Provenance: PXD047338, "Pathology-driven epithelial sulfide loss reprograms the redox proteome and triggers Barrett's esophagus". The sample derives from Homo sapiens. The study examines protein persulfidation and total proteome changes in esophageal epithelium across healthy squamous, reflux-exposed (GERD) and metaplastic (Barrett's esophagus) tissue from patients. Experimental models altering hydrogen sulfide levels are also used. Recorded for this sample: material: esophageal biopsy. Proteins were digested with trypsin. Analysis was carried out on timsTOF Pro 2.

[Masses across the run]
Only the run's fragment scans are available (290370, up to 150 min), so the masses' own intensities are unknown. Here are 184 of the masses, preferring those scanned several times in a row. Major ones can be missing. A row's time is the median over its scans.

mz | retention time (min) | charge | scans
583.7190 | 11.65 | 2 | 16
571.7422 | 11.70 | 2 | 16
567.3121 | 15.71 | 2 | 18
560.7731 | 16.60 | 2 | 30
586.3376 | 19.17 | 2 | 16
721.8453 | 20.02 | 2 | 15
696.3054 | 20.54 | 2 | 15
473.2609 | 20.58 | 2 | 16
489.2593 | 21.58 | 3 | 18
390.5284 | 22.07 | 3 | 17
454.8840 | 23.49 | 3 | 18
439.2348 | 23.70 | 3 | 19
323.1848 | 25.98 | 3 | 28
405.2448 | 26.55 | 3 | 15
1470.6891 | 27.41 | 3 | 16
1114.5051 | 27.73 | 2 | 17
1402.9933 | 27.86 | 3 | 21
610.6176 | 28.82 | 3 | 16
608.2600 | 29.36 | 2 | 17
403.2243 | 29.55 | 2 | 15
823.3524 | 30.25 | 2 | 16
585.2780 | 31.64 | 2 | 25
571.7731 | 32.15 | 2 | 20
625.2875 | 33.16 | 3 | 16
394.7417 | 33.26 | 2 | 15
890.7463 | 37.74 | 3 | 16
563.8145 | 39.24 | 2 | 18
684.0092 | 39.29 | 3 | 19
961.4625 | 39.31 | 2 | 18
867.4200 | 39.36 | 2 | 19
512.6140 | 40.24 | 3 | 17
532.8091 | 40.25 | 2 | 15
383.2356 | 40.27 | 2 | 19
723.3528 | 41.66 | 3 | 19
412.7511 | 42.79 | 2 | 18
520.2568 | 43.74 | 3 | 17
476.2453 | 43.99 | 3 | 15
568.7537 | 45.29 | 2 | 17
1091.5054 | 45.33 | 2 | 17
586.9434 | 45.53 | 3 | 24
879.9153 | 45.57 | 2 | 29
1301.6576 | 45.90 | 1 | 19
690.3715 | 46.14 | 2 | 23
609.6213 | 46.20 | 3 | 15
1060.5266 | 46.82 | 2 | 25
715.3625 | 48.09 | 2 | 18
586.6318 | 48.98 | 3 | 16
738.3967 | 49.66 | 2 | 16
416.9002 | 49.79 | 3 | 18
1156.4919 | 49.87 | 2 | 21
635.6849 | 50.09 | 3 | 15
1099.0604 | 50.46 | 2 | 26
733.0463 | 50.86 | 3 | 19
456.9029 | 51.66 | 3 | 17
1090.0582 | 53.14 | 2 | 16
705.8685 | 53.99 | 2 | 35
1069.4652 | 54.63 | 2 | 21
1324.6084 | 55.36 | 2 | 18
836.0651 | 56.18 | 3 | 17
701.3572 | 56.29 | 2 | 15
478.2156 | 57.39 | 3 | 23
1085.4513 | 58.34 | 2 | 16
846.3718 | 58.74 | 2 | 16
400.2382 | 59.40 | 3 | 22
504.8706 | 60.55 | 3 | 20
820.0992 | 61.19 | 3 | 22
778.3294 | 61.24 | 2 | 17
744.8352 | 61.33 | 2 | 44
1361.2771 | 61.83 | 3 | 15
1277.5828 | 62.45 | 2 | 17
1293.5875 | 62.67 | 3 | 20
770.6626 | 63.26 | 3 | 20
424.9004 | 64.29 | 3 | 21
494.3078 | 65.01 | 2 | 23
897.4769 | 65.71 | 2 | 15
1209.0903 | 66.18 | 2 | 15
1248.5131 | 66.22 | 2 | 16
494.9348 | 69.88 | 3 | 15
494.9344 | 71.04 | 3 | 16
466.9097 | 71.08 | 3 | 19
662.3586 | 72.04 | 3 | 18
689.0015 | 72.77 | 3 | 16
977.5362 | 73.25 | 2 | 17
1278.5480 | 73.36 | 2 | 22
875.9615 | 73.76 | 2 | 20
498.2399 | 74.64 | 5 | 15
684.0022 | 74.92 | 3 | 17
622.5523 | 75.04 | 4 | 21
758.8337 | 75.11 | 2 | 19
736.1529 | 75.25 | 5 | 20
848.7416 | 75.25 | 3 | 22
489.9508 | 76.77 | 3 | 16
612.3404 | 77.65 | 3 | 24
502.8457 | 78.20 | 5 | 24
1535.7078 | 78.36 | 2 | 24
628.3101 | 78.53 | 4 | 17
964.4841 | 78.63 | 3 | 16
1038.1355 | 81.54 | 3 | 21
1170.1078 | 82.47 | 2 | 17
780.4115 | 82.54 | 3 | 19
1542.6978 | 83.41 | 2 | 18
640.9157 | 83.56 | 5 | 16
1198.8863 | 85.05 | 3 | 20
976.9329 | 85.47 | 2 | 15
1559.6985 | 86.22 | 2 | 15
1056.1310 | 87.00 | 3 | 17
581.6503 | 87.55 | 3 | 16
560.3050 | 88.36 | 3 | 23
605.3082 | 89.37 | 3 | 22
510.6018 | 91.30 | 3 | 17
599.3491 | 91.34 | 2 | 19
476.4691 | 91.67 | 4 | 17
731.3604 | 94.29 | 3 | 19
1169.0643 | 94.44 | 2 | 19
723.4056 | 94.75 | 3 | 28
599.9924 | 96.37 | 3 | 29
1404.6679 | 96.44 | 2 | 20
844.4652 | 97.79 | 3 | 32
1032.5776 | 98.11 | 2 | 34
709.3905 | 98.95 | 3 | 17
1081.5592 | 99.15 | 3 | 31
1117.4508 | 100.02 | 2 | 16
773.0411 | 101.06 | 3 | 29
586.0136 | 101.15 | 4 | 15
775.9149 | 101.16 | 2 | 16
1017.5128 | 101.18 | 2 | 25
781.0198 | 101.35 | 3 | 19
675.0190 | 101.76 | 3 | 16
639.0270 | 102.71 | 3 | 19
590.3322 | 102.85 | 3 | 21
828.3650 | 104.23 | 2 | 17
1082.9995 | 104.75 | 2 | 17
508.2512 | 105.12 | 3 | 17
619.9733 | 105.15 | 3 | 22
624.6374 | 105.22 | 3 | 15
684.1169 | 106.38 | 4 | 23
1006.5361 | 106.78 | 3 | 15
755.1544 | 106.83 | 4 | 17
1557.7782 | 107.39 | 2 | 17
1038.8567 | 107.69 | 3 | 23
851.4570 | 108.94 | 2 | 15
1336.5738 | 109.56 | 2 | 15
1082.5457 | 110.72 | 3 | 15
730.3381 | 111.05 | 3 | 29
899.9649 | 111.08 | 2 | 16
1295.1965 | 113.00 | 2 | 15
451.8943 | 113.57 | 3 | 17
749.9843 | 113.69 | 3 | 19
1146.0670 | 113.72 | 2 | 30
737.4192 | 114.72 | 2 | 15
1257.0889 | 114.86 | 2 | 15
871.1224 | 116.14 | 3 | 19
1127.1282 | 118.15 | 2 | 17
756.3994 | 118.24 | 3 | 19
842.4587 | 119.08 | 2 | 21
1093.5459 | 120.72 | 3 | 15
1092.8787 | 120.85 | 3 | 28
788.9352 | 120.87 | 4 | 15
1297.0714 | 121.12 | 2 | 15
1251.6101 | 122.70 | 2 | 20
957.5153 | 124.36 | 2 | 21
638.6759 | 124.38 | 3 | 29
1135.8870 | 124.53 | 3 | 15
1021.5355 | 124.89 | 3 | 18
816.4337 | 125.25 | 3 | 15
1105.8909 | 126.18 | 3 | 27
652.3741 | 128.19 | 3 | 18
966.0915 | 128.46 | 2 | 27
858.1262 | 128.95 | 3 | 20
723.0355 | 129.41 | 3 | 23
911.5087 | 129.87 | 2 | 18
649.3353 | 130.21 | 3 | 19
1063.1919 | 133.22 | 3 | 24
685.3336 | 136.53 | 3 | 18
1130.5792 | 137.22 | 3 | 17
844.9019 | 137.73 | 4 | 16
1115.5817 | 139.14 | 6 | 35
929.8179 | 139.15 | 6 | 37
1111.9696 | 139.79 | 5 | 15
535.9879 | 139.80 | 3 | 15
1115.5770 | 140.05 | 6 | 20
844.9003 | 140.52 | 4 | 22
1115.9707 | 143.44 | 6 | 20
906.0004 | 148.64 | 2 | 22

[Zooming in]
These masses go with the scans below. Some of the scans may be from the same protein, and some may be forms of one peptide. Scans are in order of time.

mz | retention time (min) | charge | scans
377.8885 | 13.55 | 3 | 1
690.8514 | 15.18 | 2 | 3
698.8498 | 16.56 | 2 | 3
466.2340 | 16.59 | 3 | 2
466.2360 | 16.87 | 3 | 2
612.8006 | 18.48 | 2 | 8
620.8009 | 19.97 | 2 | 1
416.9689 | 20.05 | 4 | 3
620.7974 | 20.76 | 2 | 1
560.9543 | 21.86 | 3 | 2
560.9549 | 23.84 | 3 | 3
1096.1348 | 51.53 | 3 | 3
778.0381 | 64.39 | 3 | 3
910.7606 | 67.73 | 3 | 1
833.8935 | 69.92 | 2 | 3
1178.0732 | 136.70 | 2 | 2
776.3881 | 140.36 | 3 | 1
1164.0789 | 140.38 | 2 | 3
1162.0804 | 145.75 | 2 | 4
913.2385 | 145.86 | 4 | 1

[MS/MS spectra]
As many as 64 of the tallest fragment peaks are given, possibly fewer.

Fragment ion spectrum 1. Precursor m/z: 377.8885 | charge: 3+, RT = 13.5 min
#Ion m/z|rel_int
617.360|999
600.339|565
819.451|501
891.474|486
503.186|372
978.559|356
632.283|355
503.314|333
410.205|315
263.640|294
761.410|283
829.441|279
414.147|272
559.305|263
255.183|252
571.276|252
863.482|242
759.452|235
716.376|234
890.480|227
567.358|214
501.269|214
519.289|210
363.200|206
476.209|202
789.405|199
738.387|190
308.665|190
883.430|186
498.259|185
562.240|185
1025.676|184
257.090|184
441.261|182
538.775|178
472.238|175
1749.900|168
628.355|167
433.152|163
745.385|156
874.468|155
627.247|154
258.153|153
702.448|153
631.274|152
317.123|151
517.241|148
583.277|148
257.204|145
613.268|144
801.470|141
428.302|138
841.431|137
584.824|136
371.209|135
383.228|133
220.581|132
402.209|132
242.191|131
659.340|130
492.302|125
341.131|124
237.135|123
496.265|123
Candidate sequences:
1. LKAW[+15.9949]NDIKK | 90%
Peaks accounted for: 503.314: y4 | 617.360: y5 | 819.451: y6 | 890.480: y7 | 242.191: b2 | 258.153: b4++ | 600.339: y5-NH3 | 501.269: y8-NH3++

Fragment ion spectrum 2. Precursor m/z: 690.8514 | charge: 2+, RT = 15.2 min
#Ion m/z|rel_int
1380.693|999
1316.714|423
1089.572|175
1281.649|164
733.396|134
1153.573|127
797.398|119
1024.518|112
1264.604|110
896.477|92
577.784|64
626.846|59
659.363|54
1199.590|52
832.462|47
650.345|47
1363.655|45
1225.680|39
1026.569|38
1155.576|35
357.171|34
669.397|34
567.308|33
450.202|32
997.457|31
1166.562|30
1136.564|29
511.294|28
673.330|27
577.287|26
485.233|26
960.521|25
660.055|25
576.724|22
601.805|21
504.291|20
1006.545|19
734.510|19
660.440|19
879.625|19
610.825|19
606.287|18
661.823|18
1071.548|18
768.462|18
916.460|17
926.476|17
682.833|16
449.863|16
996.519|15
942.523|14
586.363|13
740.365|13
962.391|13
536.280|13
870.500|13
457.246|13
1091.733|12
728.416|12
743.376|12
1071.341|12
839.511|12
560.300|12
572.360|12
Candidate sequences:
1. VQEQVM[+15.9949]M[+15.9949]TVKR | 99%
Peaks accounted for: 797.398: y6 | 896.477: y7 | 1024.518: y8 | 1153.573: y9 | 577.287: y9++ | 1281.649: y10 | 357.171: b3 | 485.233: b4 | 586.363: y5-CH4SO | 733.396: y6-CH4SO | 960.521: y8-CH4SO | 1089.572: y9-CH4SO | 1136.564: y9-NH3 | 1264.604: y10-NH3 | 962.391: b8-NH3 | 1380.693: parent

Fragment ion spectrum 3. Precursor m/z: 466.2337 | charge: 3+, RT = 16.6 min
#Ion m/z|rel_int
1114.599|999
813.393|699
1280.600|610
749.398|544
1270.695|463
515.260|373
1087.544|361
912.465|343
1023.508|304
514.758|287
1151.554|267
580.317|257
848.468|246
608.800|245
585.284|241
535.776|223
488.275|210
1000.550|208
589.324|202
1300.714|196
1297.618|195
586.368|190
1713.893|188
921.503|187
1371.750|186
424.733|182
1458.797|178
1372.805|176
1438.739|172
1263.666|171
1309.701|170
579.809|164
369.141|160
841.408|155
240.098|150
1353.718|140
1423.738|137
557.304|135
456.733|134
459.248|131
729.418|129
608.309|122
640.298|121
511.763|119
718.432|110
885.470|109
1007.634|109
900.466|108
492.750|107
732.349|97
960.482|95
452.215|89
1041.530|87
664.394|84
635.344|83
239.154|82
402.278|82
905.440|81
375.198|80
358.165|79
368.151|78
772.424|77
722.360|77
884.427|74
Against scan 2, the neutral mass is about 15.99 Da heavier. Moved by the same mass, divided by the ion's charge: scan 2's y6 to 813.393, y7 to 912.465, y9++ to 585.284, y10 to 1297.618.
Candidate sequences:
1. VQEQVM[+31.9898]M[+15.9949]TVKR | 90%
Peaks accounted for: 402.278: y3 | 813.393: y6 | 912.465: y7 | 456.733: y7++ | 585.284: y9++ | 1297.618: y10 | 586.368: y5-CH4SO | 749.398: y6-CH4SO | 848.468: y7-CH4SO | 424.733: y7-CH4SO++ | 511.763: y8-H2O++ | 1151.554: y9-H2O | 1280.600: y10-NH3

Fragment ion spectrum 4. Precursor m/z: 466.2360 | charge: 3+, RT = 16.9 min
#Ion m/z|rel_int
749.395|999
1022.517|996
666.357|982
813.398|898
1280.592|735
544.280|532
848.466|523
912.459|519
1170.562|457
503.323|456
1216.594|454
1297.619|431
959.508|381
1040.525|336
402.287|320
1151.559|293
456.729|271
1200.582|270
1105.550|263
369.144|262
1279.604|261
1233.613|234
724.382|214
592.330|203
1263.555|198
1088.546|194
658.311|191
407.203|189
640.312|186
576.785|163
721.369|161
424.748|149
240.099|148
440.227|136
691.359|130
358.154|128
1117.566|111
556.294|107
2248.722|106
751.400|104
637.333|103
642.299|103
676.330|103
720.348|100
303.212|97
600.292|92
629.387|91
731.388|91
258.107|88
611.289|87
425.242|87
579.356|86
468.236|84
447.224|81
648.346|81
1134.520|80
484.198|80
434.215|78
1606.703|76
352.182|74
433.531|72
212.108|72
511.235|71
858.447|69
The same precursor as scan 3 and at about the same time. A modification may sit on another residue here, which would move the fragments between the two sites. Recurring here: scan 3's y3, y6, y7, y7++ and y10.
Candidate sequences:
1. VQEQVM[+15.9949]M[+31.9898]TVKR | 90%
Peaks accounted for: 303.212: y2 | 402.287: y3 | 503.323: y4 | 666.357: y5 | 813.398: y6 | 407.203: y6++ | 912.459: y7 | 456.729: y7++ | 1040.525: y8 | 1297.619: y10 | 648.346: y5-H2O | 749.395: y6-CH4SO | 848.466: y7-CH4SO | 1022.517: y8-H2O | 1151.559: y9-H2O | 1233.613: y10-CH4SO | 1279.604: y10-H2O | 1280.592: y10-NH3 | 640.312: y10-H2O++ | 240.099: int QE-H2O | 258.107: int QE

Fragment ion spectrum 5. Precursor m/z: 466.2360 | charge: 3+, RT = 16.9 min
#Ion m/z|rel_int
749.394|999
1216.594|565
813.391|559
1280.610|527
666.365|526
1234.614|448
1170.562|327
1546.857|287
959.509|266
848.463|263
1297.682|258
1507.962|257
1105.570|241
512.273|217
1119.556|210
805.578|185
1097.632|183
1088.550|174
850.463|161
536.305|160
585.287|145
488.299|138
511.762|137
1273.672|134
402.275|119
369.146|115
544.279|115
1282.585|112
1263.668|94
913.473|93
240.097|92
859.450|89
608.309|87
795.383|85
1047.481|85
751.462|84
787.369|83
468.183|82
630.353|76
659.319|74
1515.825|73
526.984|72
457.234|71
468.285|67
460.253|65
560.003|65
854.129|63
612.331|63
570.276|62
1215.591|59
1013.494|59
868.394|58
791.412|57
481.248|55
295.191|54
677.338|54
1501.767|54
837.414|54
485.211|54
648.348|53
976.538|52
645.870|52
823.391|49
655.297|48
Candidate sequences:
1. VQEQVM[+15.9949]M[+31.9898]TVKR | 35%
Peaks accounted for: 402.275: y3 | 666.365: y5 | 813.391: y6 | 585.287: y9++ | 648.348: y5-H2O | 749.394: y6-CH4SO | 795.383: y6-H2O | 848.463: y7-CH4SO | 511.762: y8-H2O++ | 1105.570: y9-CH4SO | 1280.610: y10-NH3

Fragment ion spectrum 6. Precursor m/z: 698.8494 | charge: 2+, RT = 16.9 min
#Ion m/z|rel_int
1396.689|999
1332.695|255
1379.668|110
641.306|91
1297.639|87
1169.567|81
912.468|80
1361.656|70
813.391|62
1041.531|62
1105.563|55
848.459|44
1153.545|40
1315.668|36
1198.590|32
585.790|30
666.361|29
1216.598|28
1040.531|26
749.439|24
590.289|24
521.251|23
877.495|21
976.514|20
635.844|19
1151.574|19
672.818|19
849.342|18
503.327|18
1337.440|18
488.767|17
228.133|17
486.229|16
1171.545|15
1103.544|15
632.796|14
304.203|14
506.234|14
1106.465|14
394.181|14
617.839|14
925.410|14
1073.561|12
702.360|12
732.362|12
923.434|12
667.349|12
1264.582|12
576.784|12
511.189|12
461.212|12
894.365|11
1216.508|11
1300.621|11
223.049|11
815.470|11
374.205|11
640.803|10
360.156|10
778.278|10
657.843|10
The same neutral mass as scan 4, at another charge and at about the same time. Shared peaks include scan 4's y4, y5, y6, y7, y8 and y10.
Candidate sequences:
1. VQEQVM[+15.9949]M[+31.9898]TVKR | 90%
Peaks accounted for: 503.327: y4 | 666.361: y5 | 813.391: y6 | 912.468: y7 | 1040.531: y8 | 1169.567: y9 | 1297.639: y10 | 228.133: b2 | 894.365: b7 | 1105.563: y9-CH4SO | 1151.574: y9-H2O | 576.784: y9-NH3++ | 640.803: y10-NH3++ | 1396.689: parent

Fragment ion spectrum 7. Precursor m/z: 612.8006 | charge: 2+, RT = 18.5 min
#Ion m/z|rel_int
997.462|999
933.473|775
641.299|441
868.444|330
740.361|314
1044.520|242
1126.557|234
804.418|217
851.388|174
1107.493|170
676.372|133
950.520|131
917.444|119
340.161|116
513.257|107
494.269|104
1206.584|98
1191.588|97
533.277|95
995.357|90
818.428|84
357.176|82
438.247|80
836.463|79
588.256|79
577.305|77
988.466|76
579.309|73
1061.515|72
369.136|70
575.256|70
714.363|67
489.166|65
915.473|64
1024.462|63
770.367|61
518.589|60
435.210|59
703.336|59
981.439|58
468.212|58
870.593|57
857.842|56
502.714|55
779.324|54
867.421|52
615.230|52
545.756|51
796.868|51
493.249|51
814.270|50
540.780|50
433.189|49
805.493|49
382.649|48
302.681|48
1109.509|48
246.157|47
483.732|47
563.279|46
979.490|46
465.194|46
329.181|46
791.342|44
Against scan 2, the neutral mass is about 156.10 Da lighter. Recurring here: that scan's b3. Shifted by that mass: scan 2's y6 to 641.299 (y5 here), y7 to 740.361 (y6 here), y9 to 997.462 (y8 here).
Candidate sequences:
1. VQEQVM[+15.9949]M[+15.9949]TVK | 99%
Peaks accounted for: 494.269: y4 | 641.299: y5 | 740.361: y6 | 868.444: y7 | 997.462: y8 | 357.176: b3 | 676.372: y6-CH4SO | 851.388: y7-NH3 | 933.473: y8-CH4SO | 468.212: b4-NH3 | 329.181: a3

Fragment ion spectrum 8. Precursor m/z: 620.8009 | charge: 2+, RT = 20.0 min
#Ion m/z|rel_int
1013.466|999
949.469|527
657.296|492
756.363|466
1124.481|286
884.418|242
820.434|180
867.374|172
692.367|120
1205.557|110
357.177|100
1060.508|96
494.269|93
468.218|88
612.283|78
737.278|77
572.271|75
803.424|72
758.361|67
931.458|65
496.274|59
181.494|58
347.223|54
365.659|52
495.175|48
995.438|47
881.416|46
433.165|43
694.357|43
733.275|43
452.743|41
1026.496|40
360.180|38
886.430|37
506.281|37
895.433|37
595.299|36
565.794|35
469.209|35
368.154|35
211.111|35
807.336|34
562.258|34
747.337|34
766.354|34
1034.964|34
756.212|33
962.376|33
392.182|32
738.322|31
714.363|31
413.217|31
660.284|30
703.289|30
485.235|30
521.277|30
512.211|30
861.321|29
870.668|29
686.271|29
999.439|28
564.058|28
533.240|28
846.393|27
Relative to scan 7, this peptide measures about 16.00 Da heavier. Recurring here: that scan's b3 and y4. Moved by the same mass: that scan's y5 to 657.296, y6 to 756.363, y8 to 1013.466.
Candidate sequences:
1. VQEQVM[+31.9898]M[+15.9949]TVK | 90%
Peaks accounted for: 494.269: y4 | 657.296: y5 | 756.363: y6 | 884.418: y7 | 1013.466: y8 | 357.177: b3 | 485.235: b4 | 747.337: b6 | 692.367: y6-CH4SO | 949.469: y8-CH4SO | 562.258: y9-H2O++ | 211.111: b2-NH3 | 612.283: parent-NH3++

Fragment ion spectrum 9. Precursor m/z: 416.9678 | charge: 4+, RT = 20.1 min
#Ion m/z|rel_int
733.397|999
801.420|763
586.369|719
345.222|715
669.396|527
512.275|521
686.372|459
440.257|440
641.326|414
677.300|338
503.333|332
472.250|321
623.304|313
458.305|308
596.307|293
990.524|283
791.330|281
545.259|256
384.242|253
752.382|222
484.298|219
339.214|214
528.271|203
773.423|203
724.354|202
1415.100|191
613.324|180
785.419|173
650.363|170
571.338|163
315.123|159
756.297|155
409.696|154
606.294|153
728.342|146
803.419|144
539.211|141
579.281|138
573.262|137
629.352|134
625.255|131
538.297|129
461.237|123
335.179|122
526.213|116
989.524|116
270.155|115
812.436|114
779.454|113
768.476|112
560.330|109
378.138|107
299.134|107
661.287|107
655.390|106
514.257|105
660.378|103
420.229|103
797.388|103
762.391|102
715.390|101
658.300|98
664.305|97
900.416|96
Candidate sequences:
1. QRVQEQVM[+15.9949]M[+15.9949]TVKR | 90%
Peaks accounted for: 503.333: y4 | 650.363: y5 | 797.388: y6 | 384.242: b3 | 641.326: b5 | 586.369: y5-CH4SO | 733.397: y6-CH4SO | 752.382: b6-NH3 | 573.262: b9-NH3++
Likely interfering peptide: AM[+15.9949]TKDNNLLGR [z=3] - 345.222: y3 | 458.305: y4 | 791.330: b7 | 801.420: y7

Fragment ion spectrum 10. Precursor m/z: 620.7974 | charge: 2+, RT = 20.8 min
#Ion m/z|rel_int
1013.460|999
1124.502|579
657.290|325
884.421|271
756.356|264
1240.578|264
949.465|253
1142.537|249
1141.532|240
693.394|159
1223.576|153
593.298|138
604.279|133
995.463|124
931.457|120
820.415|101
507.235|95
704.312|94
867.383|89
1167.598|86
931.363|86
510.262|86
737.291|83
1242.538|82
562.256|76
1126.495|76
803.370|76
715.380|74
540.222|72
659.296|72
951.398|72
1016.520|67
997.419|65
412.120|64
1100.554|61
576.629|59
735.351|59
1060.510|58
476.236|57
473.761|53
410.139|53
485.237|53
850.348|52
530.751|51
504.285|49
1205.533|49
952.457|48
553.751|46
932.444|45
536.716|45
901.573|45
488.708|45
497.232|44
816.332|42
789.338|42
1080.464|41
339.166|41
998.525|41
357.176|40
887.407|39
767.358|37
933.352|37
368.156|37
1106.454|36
Same precursor as scan 8. A modification may sit on another residue here, which would move the fragments between the two sites. Shared peaks include that scan's b3, b4, y5, y6, y7 and y8.
Candidate sequences:
1. VQEQVM[+15.9949]M[+31.9898]TVK | 85%
Peaks accounted for: 510.262: y4 | 657.290: y5 | 756.356: y6 | 884.421: y7 | 1013.460: y8 | 507.235: y8++ | 1141.532: y9 | 357.176: b3 | 485.237: b4 | 593.298: y5-CH4SO | 867.383: y7-NH3 | 949.465: y8-CH4SO | 995.463: y8-H2O | 1124.502: y9-NH3 | 562.256: y9-H2O++ | 339.166: b3-H2O | 410.139: int VM[+15.9949]M[+31.9898] | 412.120: int M[+15.9949]M[+31.9898]T | 1142.537: y9 13C

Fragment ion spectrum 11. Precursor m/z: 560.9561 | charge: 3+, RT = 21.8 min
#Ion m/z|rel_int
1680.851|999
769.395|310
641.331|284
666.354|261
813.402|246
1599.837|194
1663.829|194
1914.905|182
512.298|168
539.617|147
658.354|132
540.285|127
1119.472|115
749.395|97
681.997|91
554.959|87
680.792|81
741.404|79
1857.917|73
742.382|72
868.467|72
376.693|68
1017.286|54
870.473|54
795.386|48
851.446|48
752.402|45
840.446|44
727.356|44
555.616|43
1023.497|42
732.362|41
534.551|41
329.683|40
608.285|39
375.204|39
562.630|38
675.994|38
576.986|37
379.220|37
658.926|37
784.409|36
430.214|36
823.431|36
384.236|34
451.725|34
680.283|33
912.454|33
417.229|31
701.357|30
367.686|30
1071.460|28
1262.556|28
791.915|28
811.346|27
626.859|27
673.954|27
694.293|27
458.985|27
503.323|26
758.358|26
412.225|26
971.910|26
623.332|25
Relative to scan 9, the neutral mass is about 16.00 Da heavier. The peaks in common include scan 9's b3, b5 and y4. Shifted by that mass: that scan's y5 to 666.354, y6 to 813.402.
Candidate sequences:
1. QRVQEQVM[+15.9949]M[+31.9898]TVKR | 90%
Peaks accounted for: 503.323: y4 | 666.354: y5 | 813.402: y6 | 912.454: y7 | 384.236: b3 | 512.298: b4 | 641.331: b5 | 769.395: b6 | 868.467: b7 | 749.395: y6-CH4SO | 795.386: y6-H2O | 1023.497: y8-NH3 | 623.332: b5-H2O | 376.693: b6-NH3++ | 851.446: b7-NH3 | 1262.556: b10-NH3 | 741.404: a6 | 554.959: parent-H2O+++ | 1680.851: parent

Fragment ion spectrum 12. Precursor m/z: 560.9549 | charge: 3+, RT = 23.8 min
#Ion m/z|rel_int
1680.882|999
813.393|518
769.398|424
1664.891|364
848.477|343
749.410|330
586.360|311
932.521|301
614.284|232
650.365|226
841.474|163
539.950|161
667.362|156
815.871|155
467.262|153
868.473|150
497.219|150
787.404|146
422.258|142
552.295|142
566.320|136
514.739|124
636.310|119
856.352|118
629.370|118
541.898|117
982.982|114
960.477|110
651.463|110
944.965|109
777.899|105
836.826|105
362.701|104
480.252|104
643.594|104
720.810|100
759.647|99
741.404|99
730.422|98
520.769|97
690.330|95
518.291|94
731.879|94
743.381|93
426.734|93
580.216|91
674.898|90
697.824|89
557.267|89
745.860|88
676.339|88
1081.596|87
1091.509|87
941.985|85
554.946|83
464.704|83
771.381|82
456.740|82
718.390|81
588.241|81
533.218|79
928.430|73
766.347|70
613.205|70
Candidate sequences:
1. QRVQEQVM[+31.9898]M[+15.9949]TVKR | 40%
Peaks accounted for: 650.365: y5 | 813.393: y6 | 456.740: y7++ | 520.769: y8++ | 769.398: b6 | 868.473: b7 | 690.330: y11-NH3++ | 741.404: a6 | 554.946: parent-H2O+++

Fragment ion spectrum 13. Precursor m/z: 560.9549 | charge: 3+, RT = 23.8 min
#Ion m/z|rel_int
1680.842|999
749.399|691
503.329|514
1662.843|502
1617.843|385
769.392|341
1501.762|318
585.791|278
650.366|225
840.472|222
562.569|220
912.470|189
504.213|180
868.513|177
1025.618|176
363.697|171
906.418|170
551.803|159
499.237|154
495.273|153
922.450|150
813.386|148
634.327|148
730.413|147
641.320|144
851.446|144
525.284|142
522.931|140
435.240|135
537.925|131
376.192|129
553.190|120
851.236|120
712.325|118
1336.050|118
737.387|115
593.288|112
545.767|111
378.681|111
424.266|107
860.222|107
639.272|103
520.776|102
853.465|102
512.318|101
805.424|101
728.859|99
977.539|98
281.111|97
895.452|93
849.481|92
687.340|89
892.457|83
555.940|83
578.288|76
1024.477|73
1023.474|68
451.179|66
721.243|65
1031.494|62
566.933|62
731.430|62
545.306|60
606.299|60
Candidate sequences:
1. QRVQEQVM[+31.9898]M[+15.9949]TVKR | 40%
Peaks accounted for: 503.329: y4 | 650.366: y5 | 813.386: y6 | 912.470: y7 | 769.392: b6 | 1031.494: b8 | 749.399: y6-CH4SO | 495.273: b4-NH3 | 376.192: b6-H2O++ | 851.446: b7-NH3 | 1680.842: parent

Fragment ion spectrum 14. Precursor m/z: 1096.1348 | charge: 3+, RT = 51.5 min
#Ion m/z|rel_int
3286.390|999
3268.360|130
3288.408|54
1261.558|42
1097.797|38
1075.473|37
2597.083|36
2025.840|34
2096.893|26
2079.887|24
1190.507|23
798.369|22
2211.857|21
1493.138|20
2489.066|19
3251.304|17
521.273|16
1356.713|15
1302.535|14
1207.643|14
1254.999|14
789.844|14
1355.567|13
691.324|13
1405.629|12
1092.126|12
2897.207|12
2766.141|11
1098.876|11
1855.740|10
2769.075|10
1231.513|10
Candidate sequences: no peptide assigned

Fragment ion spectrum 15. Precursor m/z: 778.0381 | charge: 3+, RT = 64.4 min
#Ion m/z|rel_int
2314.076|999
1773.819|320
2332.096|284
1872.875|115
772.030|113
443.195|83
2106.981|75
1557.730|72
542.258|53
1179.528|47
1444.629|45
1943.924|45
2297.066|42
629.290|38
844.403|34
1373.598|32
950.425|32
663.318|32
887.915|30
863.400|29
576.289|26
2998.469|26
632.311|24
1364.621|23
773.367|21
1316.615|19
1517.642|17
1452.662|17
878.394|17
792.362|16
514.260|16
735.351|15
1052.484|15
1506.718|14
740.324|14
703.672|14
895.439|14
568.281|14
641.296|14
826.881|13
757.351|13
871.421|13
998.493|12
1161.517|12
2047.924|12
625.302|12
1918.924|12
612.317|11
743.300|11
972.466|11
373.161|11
Candidate sequences:
1. QPYAVSELAGHQTSAESWGTGR | 99%
Peaks accounted for: 576.289: y5 | 663.318: y6 | 792.362: y7 | 863.400: y8 | 950.425: y9 | 1179.528: y11 | 1316.615: y12 | 1373.598: y13 | 1444.629: y14 | 1557.730: y15 | 1773.819: y17 | 1872.875: y18 | 1943.924: y19 | 972.466: y19++ | 2106.981: y20 | 735.351: b14++ | 1161.517: y11-H2O | 878.394: y17-H2O++ | 443.195: b4-NH3 | 542.258: b5-NH3 | 629.290: b6-NH3 | 757.351: b7-H2O | 871.421: b8-NH3 | 998.493: b10-H2O | 568.281: b11-H2O++ | 632.311: b12-H2O++ | 1452.662: b14-NH3 | 826.881: b16-NH3++ | 772.030: parent-H2O+++ | 2332.096: parent

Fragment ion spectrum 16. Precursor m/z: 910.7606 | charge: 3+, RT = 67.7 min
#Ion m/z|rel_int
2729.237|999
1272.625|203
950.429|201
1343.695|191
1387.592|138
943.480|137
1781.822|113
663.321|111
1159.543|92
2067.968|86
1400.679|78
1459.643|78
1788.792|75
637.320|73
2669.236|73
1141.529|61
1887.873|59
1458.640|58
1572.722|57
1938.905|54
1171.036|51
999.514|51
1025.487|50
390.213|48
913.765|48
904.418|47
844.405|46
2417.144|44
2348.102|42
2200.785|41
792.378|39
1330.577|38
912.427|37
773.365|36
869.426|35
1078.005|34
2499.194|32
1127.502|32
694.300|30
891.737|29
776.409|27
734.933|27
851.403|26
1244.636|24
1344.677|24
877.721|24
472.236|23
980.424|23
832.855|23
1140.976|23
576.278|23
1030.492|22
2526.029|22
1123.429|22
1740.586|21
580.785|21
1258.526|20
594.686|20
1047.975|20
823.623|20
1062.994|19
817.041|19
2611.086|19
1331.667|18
Candidate sequences: none found

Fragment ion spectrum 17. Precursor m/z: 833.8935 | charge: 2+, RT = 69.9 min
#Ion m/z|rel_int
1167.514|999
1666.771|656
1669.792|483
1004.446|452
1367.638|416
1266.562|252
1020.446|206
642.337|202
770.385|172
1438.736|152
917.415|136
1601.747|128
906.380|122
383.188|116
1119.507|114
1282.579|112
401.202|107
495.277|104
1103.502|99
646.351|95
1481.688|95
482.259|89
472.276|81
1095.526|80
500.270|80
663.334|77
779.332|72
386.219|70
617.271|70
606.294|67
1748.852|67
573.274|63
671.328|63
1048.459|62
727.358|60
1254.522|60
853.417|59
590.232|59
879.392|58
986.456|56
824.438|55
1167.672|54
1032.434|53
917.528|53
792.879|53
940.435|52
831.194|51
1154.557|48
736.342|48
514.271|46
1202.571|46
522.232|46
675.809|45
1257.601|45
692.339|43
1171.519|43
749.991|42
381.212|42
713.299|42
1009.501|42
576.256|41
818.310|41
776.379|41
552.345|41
Candidate sequences:
1. EGITVYSM[+15.9949]QFGGYAK | 99%
Peaks accounted for: 381.212: y3 | 770.385: y7 | 917.415: y8 | 1004.446: y9 | 1167.514: y10 | 1367.638: y12 | 401.202: b4 | 500.270: b5 | 663.334: b6 | 853.417: y8-CH4SO | 675.809: y12-NH3++ | 383.188: b4-H2O | 482.259: b5-H2O | 879.392: b8-H2O | 472.276: a5 | 1666.771: parent

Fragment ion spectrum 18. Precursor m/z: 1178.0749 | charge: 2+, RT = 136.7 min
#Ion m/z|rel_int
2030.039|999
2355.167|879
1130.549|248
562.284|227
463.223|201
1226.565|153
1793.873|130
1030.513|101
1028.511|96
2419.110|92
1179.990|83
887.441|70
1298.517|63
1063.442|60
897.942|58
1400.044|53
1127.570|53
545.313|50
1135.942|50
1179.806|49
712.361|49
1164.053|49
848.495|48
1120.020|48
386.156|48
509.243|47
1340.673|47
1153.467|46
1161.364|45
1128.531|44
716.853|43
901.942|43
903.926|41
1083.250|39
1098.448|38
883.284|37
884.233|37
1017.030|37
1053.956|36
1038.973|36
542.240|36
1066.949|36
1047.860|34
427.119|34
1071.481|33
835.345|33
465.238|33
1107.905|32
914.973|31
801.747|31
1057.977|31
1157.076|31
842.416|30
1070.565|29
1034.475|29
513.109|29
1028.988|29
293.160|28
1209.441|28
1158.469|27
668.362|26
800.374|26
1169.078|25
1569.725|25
Candidate sequences: none found

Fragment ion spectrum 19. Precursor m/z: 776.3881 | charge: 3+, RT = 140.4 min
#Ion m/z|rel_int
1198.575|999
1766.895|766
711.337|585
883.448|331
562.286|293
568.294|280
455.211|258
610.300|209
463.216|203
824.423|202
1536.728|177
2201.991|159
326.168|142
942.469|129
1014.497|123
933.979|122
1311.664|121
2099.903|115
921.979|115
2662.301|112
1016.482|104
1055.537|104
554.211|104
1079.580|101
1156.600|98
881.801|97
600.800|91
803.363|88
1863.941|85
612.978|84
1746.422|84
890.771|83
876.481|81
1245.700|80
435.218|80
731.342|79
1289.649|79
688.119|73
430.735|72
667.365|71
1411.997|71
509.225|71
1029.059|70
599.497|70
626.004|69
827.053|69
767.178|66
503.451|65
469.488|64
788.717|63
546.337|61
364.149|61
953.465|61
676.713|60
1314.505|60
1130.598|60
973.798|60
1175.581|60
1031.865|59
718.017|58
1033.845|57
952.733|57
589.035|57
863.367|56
Candidate sequences:
1. SEFVVPDLELPSW[+3.9949]LTTGNYR | 40%
Peaks accounted for: 610.300: y5 | 711.337: y6 | 824.423: y7 | 1014.497: y8 | 1198.575: y10 | 1311.664: y11 | 883.448: y15++ | 364.149: b3 | 463.216: b4 | 562.286: b5 | 1016.482: b9 | 326.168: int PDL | 455.211: int PDLE | 568.294: int PDLEL

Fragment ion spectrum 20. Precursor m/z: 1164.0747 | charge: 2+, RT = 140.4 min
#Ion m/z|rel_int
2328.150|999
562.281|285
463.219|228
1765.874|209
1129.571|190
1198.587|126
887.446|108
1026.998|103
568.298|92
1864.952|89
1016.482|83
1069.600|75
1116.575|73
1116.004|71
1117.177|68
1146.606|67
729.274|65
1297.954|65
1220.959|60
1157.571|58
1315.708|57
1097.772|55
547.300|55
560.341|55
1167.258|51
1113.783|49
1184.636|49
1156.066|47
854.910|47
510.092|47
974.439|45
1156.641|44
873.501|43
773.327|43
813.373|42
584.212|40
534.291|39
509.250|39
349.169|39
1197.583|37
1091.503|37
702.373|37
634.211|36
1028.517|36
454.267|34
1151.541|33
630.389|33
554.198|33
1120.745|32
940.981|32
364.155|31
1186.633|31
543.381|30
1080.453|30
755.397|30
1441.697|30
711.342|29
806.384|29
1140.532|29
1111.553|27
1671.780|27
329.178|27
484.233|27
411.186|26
Candidate sequences:
1. SEFVVPDLELPSW[+3.9949]LTTGNYR | 35%
Peaks accounted for: 509.250: y4 | 711.342: y6 | 1198.587: y10 | 1765.874: y15 | 1864.952: y16 | 364.155: b3 | 463.219: b4 | 562.281: b5 | 887.446: b8 | 1016.482: b9 | 1129.571: b10 | 1111.553: b10-H2O | 534.291: a5 | 568.298: int PDLEL

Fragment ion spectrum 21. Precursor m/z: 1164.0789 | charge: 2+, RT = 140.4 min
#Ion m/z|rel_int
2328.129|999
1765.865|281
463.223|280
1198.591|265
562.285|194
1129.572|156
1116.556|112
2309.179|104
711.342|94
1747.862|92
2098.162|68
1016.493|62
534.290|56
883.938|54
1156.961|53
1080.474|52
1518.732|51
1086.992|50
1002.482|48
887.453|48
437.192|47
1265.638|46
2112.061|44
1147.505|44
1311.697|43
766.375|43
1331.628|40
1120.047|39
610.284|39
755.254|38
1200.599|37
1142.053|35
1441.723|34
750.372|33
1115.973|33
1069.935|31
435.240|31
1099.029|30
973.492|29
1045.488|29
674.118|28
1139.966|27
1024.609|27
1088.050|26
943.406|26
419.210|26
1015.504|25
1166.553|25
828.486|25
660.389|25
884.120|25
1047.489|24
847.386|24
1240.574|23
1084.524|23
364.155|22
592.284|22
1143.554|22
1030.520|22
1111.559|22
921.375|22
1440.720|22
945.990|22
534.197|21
Candidate sequences:
1. SEFVVPDLELPSW[+3.9949]LTTGNYR | 35%
Peaks accounted for: 610.284: y5 | 711.342: y6 | 1198.591: y10 | 1440.720: y12 | 1765.865: y15 | 364.155: b3 | 463.223: b4 | 562.285: b5 | 887.453: b8 | 1016.493: b9 | 1129.572: b10 | 592.284: y5-H2O | 1084.524: y9-NH3 | 1747.862: y15-H2O | 973.492: y17-H2O++ | 1111.559: b10-H2O | 534.290: a5 | 1441.723: y12 13C

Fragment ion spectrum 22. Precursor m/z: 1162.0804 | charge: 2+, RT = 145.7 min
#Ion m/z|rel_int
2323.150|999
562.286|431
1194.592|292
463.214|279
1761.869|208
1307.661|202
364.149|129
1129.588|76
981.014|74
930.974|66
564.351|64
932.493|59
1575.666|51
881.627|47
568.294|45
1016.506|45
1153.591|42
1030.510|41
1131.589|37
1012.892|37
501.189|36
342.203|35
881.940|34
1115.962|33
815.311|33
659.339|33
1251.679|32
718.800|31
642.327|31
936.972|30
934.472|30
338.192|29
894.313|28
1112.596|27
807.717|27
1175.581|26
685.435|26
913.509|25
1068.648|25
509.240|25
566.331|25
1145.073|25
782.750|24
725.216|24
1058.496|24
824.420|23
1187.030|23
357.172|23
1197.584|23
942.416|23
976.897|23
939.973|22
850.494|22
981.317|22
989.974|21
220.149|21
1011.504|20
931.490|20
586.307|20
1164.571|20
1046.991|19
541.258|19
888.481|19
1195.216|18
Candidate sequences:
1. SEFVVPDLELPSWLTTGNYR | 90%
Peaks accounted for: 509.240: y4 | 824.420: y7 | 1194.592: y10 | 1307.661: y11 | 1761.869: y15 | 930.974: y16++ | 364.149: b3 | 463.214: b4 | 562.286: b5 | 659.339: b6 | 1016.506: b9 | 1129.588: b10 | 1153.591: parent-NH3++ | 2323.150: parent | 568.294: int PDLEL

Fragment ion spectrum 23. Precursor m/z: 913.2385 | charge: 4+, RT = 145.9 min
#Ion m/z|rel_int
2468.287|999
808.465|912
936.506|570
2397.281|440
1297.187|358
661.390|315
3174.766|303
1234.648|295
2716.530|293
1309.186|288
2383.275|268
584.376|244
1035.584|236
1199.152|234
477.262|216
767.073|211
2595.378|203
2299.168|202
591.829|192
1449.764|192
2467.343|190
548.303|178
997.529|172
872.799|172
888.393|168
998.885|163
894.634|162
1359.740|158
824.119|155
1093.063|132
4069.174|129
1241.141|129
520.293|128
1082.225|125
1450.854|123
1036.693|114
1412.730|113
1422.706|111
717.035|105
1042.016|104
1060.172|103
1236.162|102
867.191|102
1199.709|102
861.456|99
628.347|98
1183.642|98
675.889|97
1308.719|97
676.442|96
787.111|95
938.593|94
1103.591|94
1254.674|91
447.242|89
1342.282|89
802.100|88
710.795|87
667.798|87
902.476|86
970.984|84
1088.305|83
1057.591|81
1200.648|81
Candidate sequences:
1. AGLTLKPQTFPLTVTDRPVM[+15.9949]DVAFVQFLASVSGK | 90%
Peaks accounted for: 477.262: y5 | 548.303: y6 | 661.390: y7 | 808.465: y8 | 936.506: y9 | 1035.584: y10 | 591.829: y11++ | 2383.275: y22 | 1297.187: y24++ | 584.376: b6 | 1057.591: b10 | 2397.281: b22 | 1199.152: b22++ | 2468.287: b23 | 1234.648: b23++ | 1449.764: y14-H2O | 520.293: b10-H2O++ | 675.889: b13-H2O++ | 1450.854: b14-NH3 | 1412.730: b26-H2O++

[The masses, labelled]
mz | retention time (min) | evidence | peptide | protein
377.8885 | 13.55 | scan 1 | LKAW[+15.9949]NDIKK | RPL4
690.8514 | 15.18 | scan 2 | VQEQVM[+15.9949]M[+15.9949]TVKR | PKP1
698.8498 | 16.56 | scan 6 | VQEQVM[+15.9949]M[+31.9898]TVKR | PKP1
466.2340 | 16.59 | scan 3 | VQEQVM[+31.9898]M[+15.9949]TVKR | PKP1
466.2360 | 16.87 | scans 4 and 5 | VQEQVM[+15.9949]M[+31.9898]TVKR | PKP1
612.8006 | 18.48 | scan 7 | VQEQVM[+15.9949]M[+15.9949]TVK | PKP1
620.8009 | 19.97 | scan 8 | VQEQVM[+31.9898]M[+15.9949]TVK | PKP1
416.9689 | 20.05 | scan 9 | QRVQEQVM[+15.9949]M[+15.9949]TVKR | PKP1
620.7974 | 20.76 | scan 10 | VQEQVM[+15.9949]M[+31.9898]TVK | PKP1
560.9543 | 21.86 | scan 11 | QRVQEQVM[+15.9949]M[+31.9898]TVKR | PKP1
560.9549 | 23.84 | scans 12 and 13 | QRVQEQVM[+31.9898]M[+15.9949]TVKR (only a guess) | PKP1, if the peptide is right
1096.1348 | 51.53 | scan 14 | unlabelled | -
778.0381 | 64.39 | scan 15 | QPYAVSELAGHQTSAESWGTGR | RPL4
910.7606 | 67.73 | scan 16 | unlabelled | -
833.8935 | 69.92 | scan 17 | EGITVYSM[+15.9949]QFGGYAK | HEBP1
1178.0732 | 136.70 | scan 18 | unlabelled | -
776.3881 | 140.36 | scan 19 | SEFVVPDLELPSW[+3.9949]LTTGNYR (only a guess) | GM2A, if the peptide is right
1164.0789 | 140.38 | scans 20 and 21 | SEFVVPDLELPSW[+3.9949]LTTGNYR (only a guess) | GM2A, if the peptide is right
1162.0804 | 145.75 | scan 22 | SEFVVPDLELPSWLTTGNYR | GM2A
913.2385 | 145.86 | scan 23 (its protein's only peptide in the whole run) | AGLTLKPQTFPLTVTDRPVM[+15.9949]DVAFVQFLASVSGK | NOMO2 (or a close relative) (rests on one peptide)

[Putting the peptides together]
- Scans 1 and 15: 2 peptides of Large ribosomal subunit protein uL4 (RPL4, P36578). These scans cover residues 50-71 and 174-182 of its 427 residues.
- Scans 2, 3, 4, 6, 7, 8, 9, 10 and 11: 3 peptides of Plakophilin-1 (PKP1, Q13835). These scans cover residues 39-51 of its 747 residues. Scans 5, 12 and 13 may belong here too.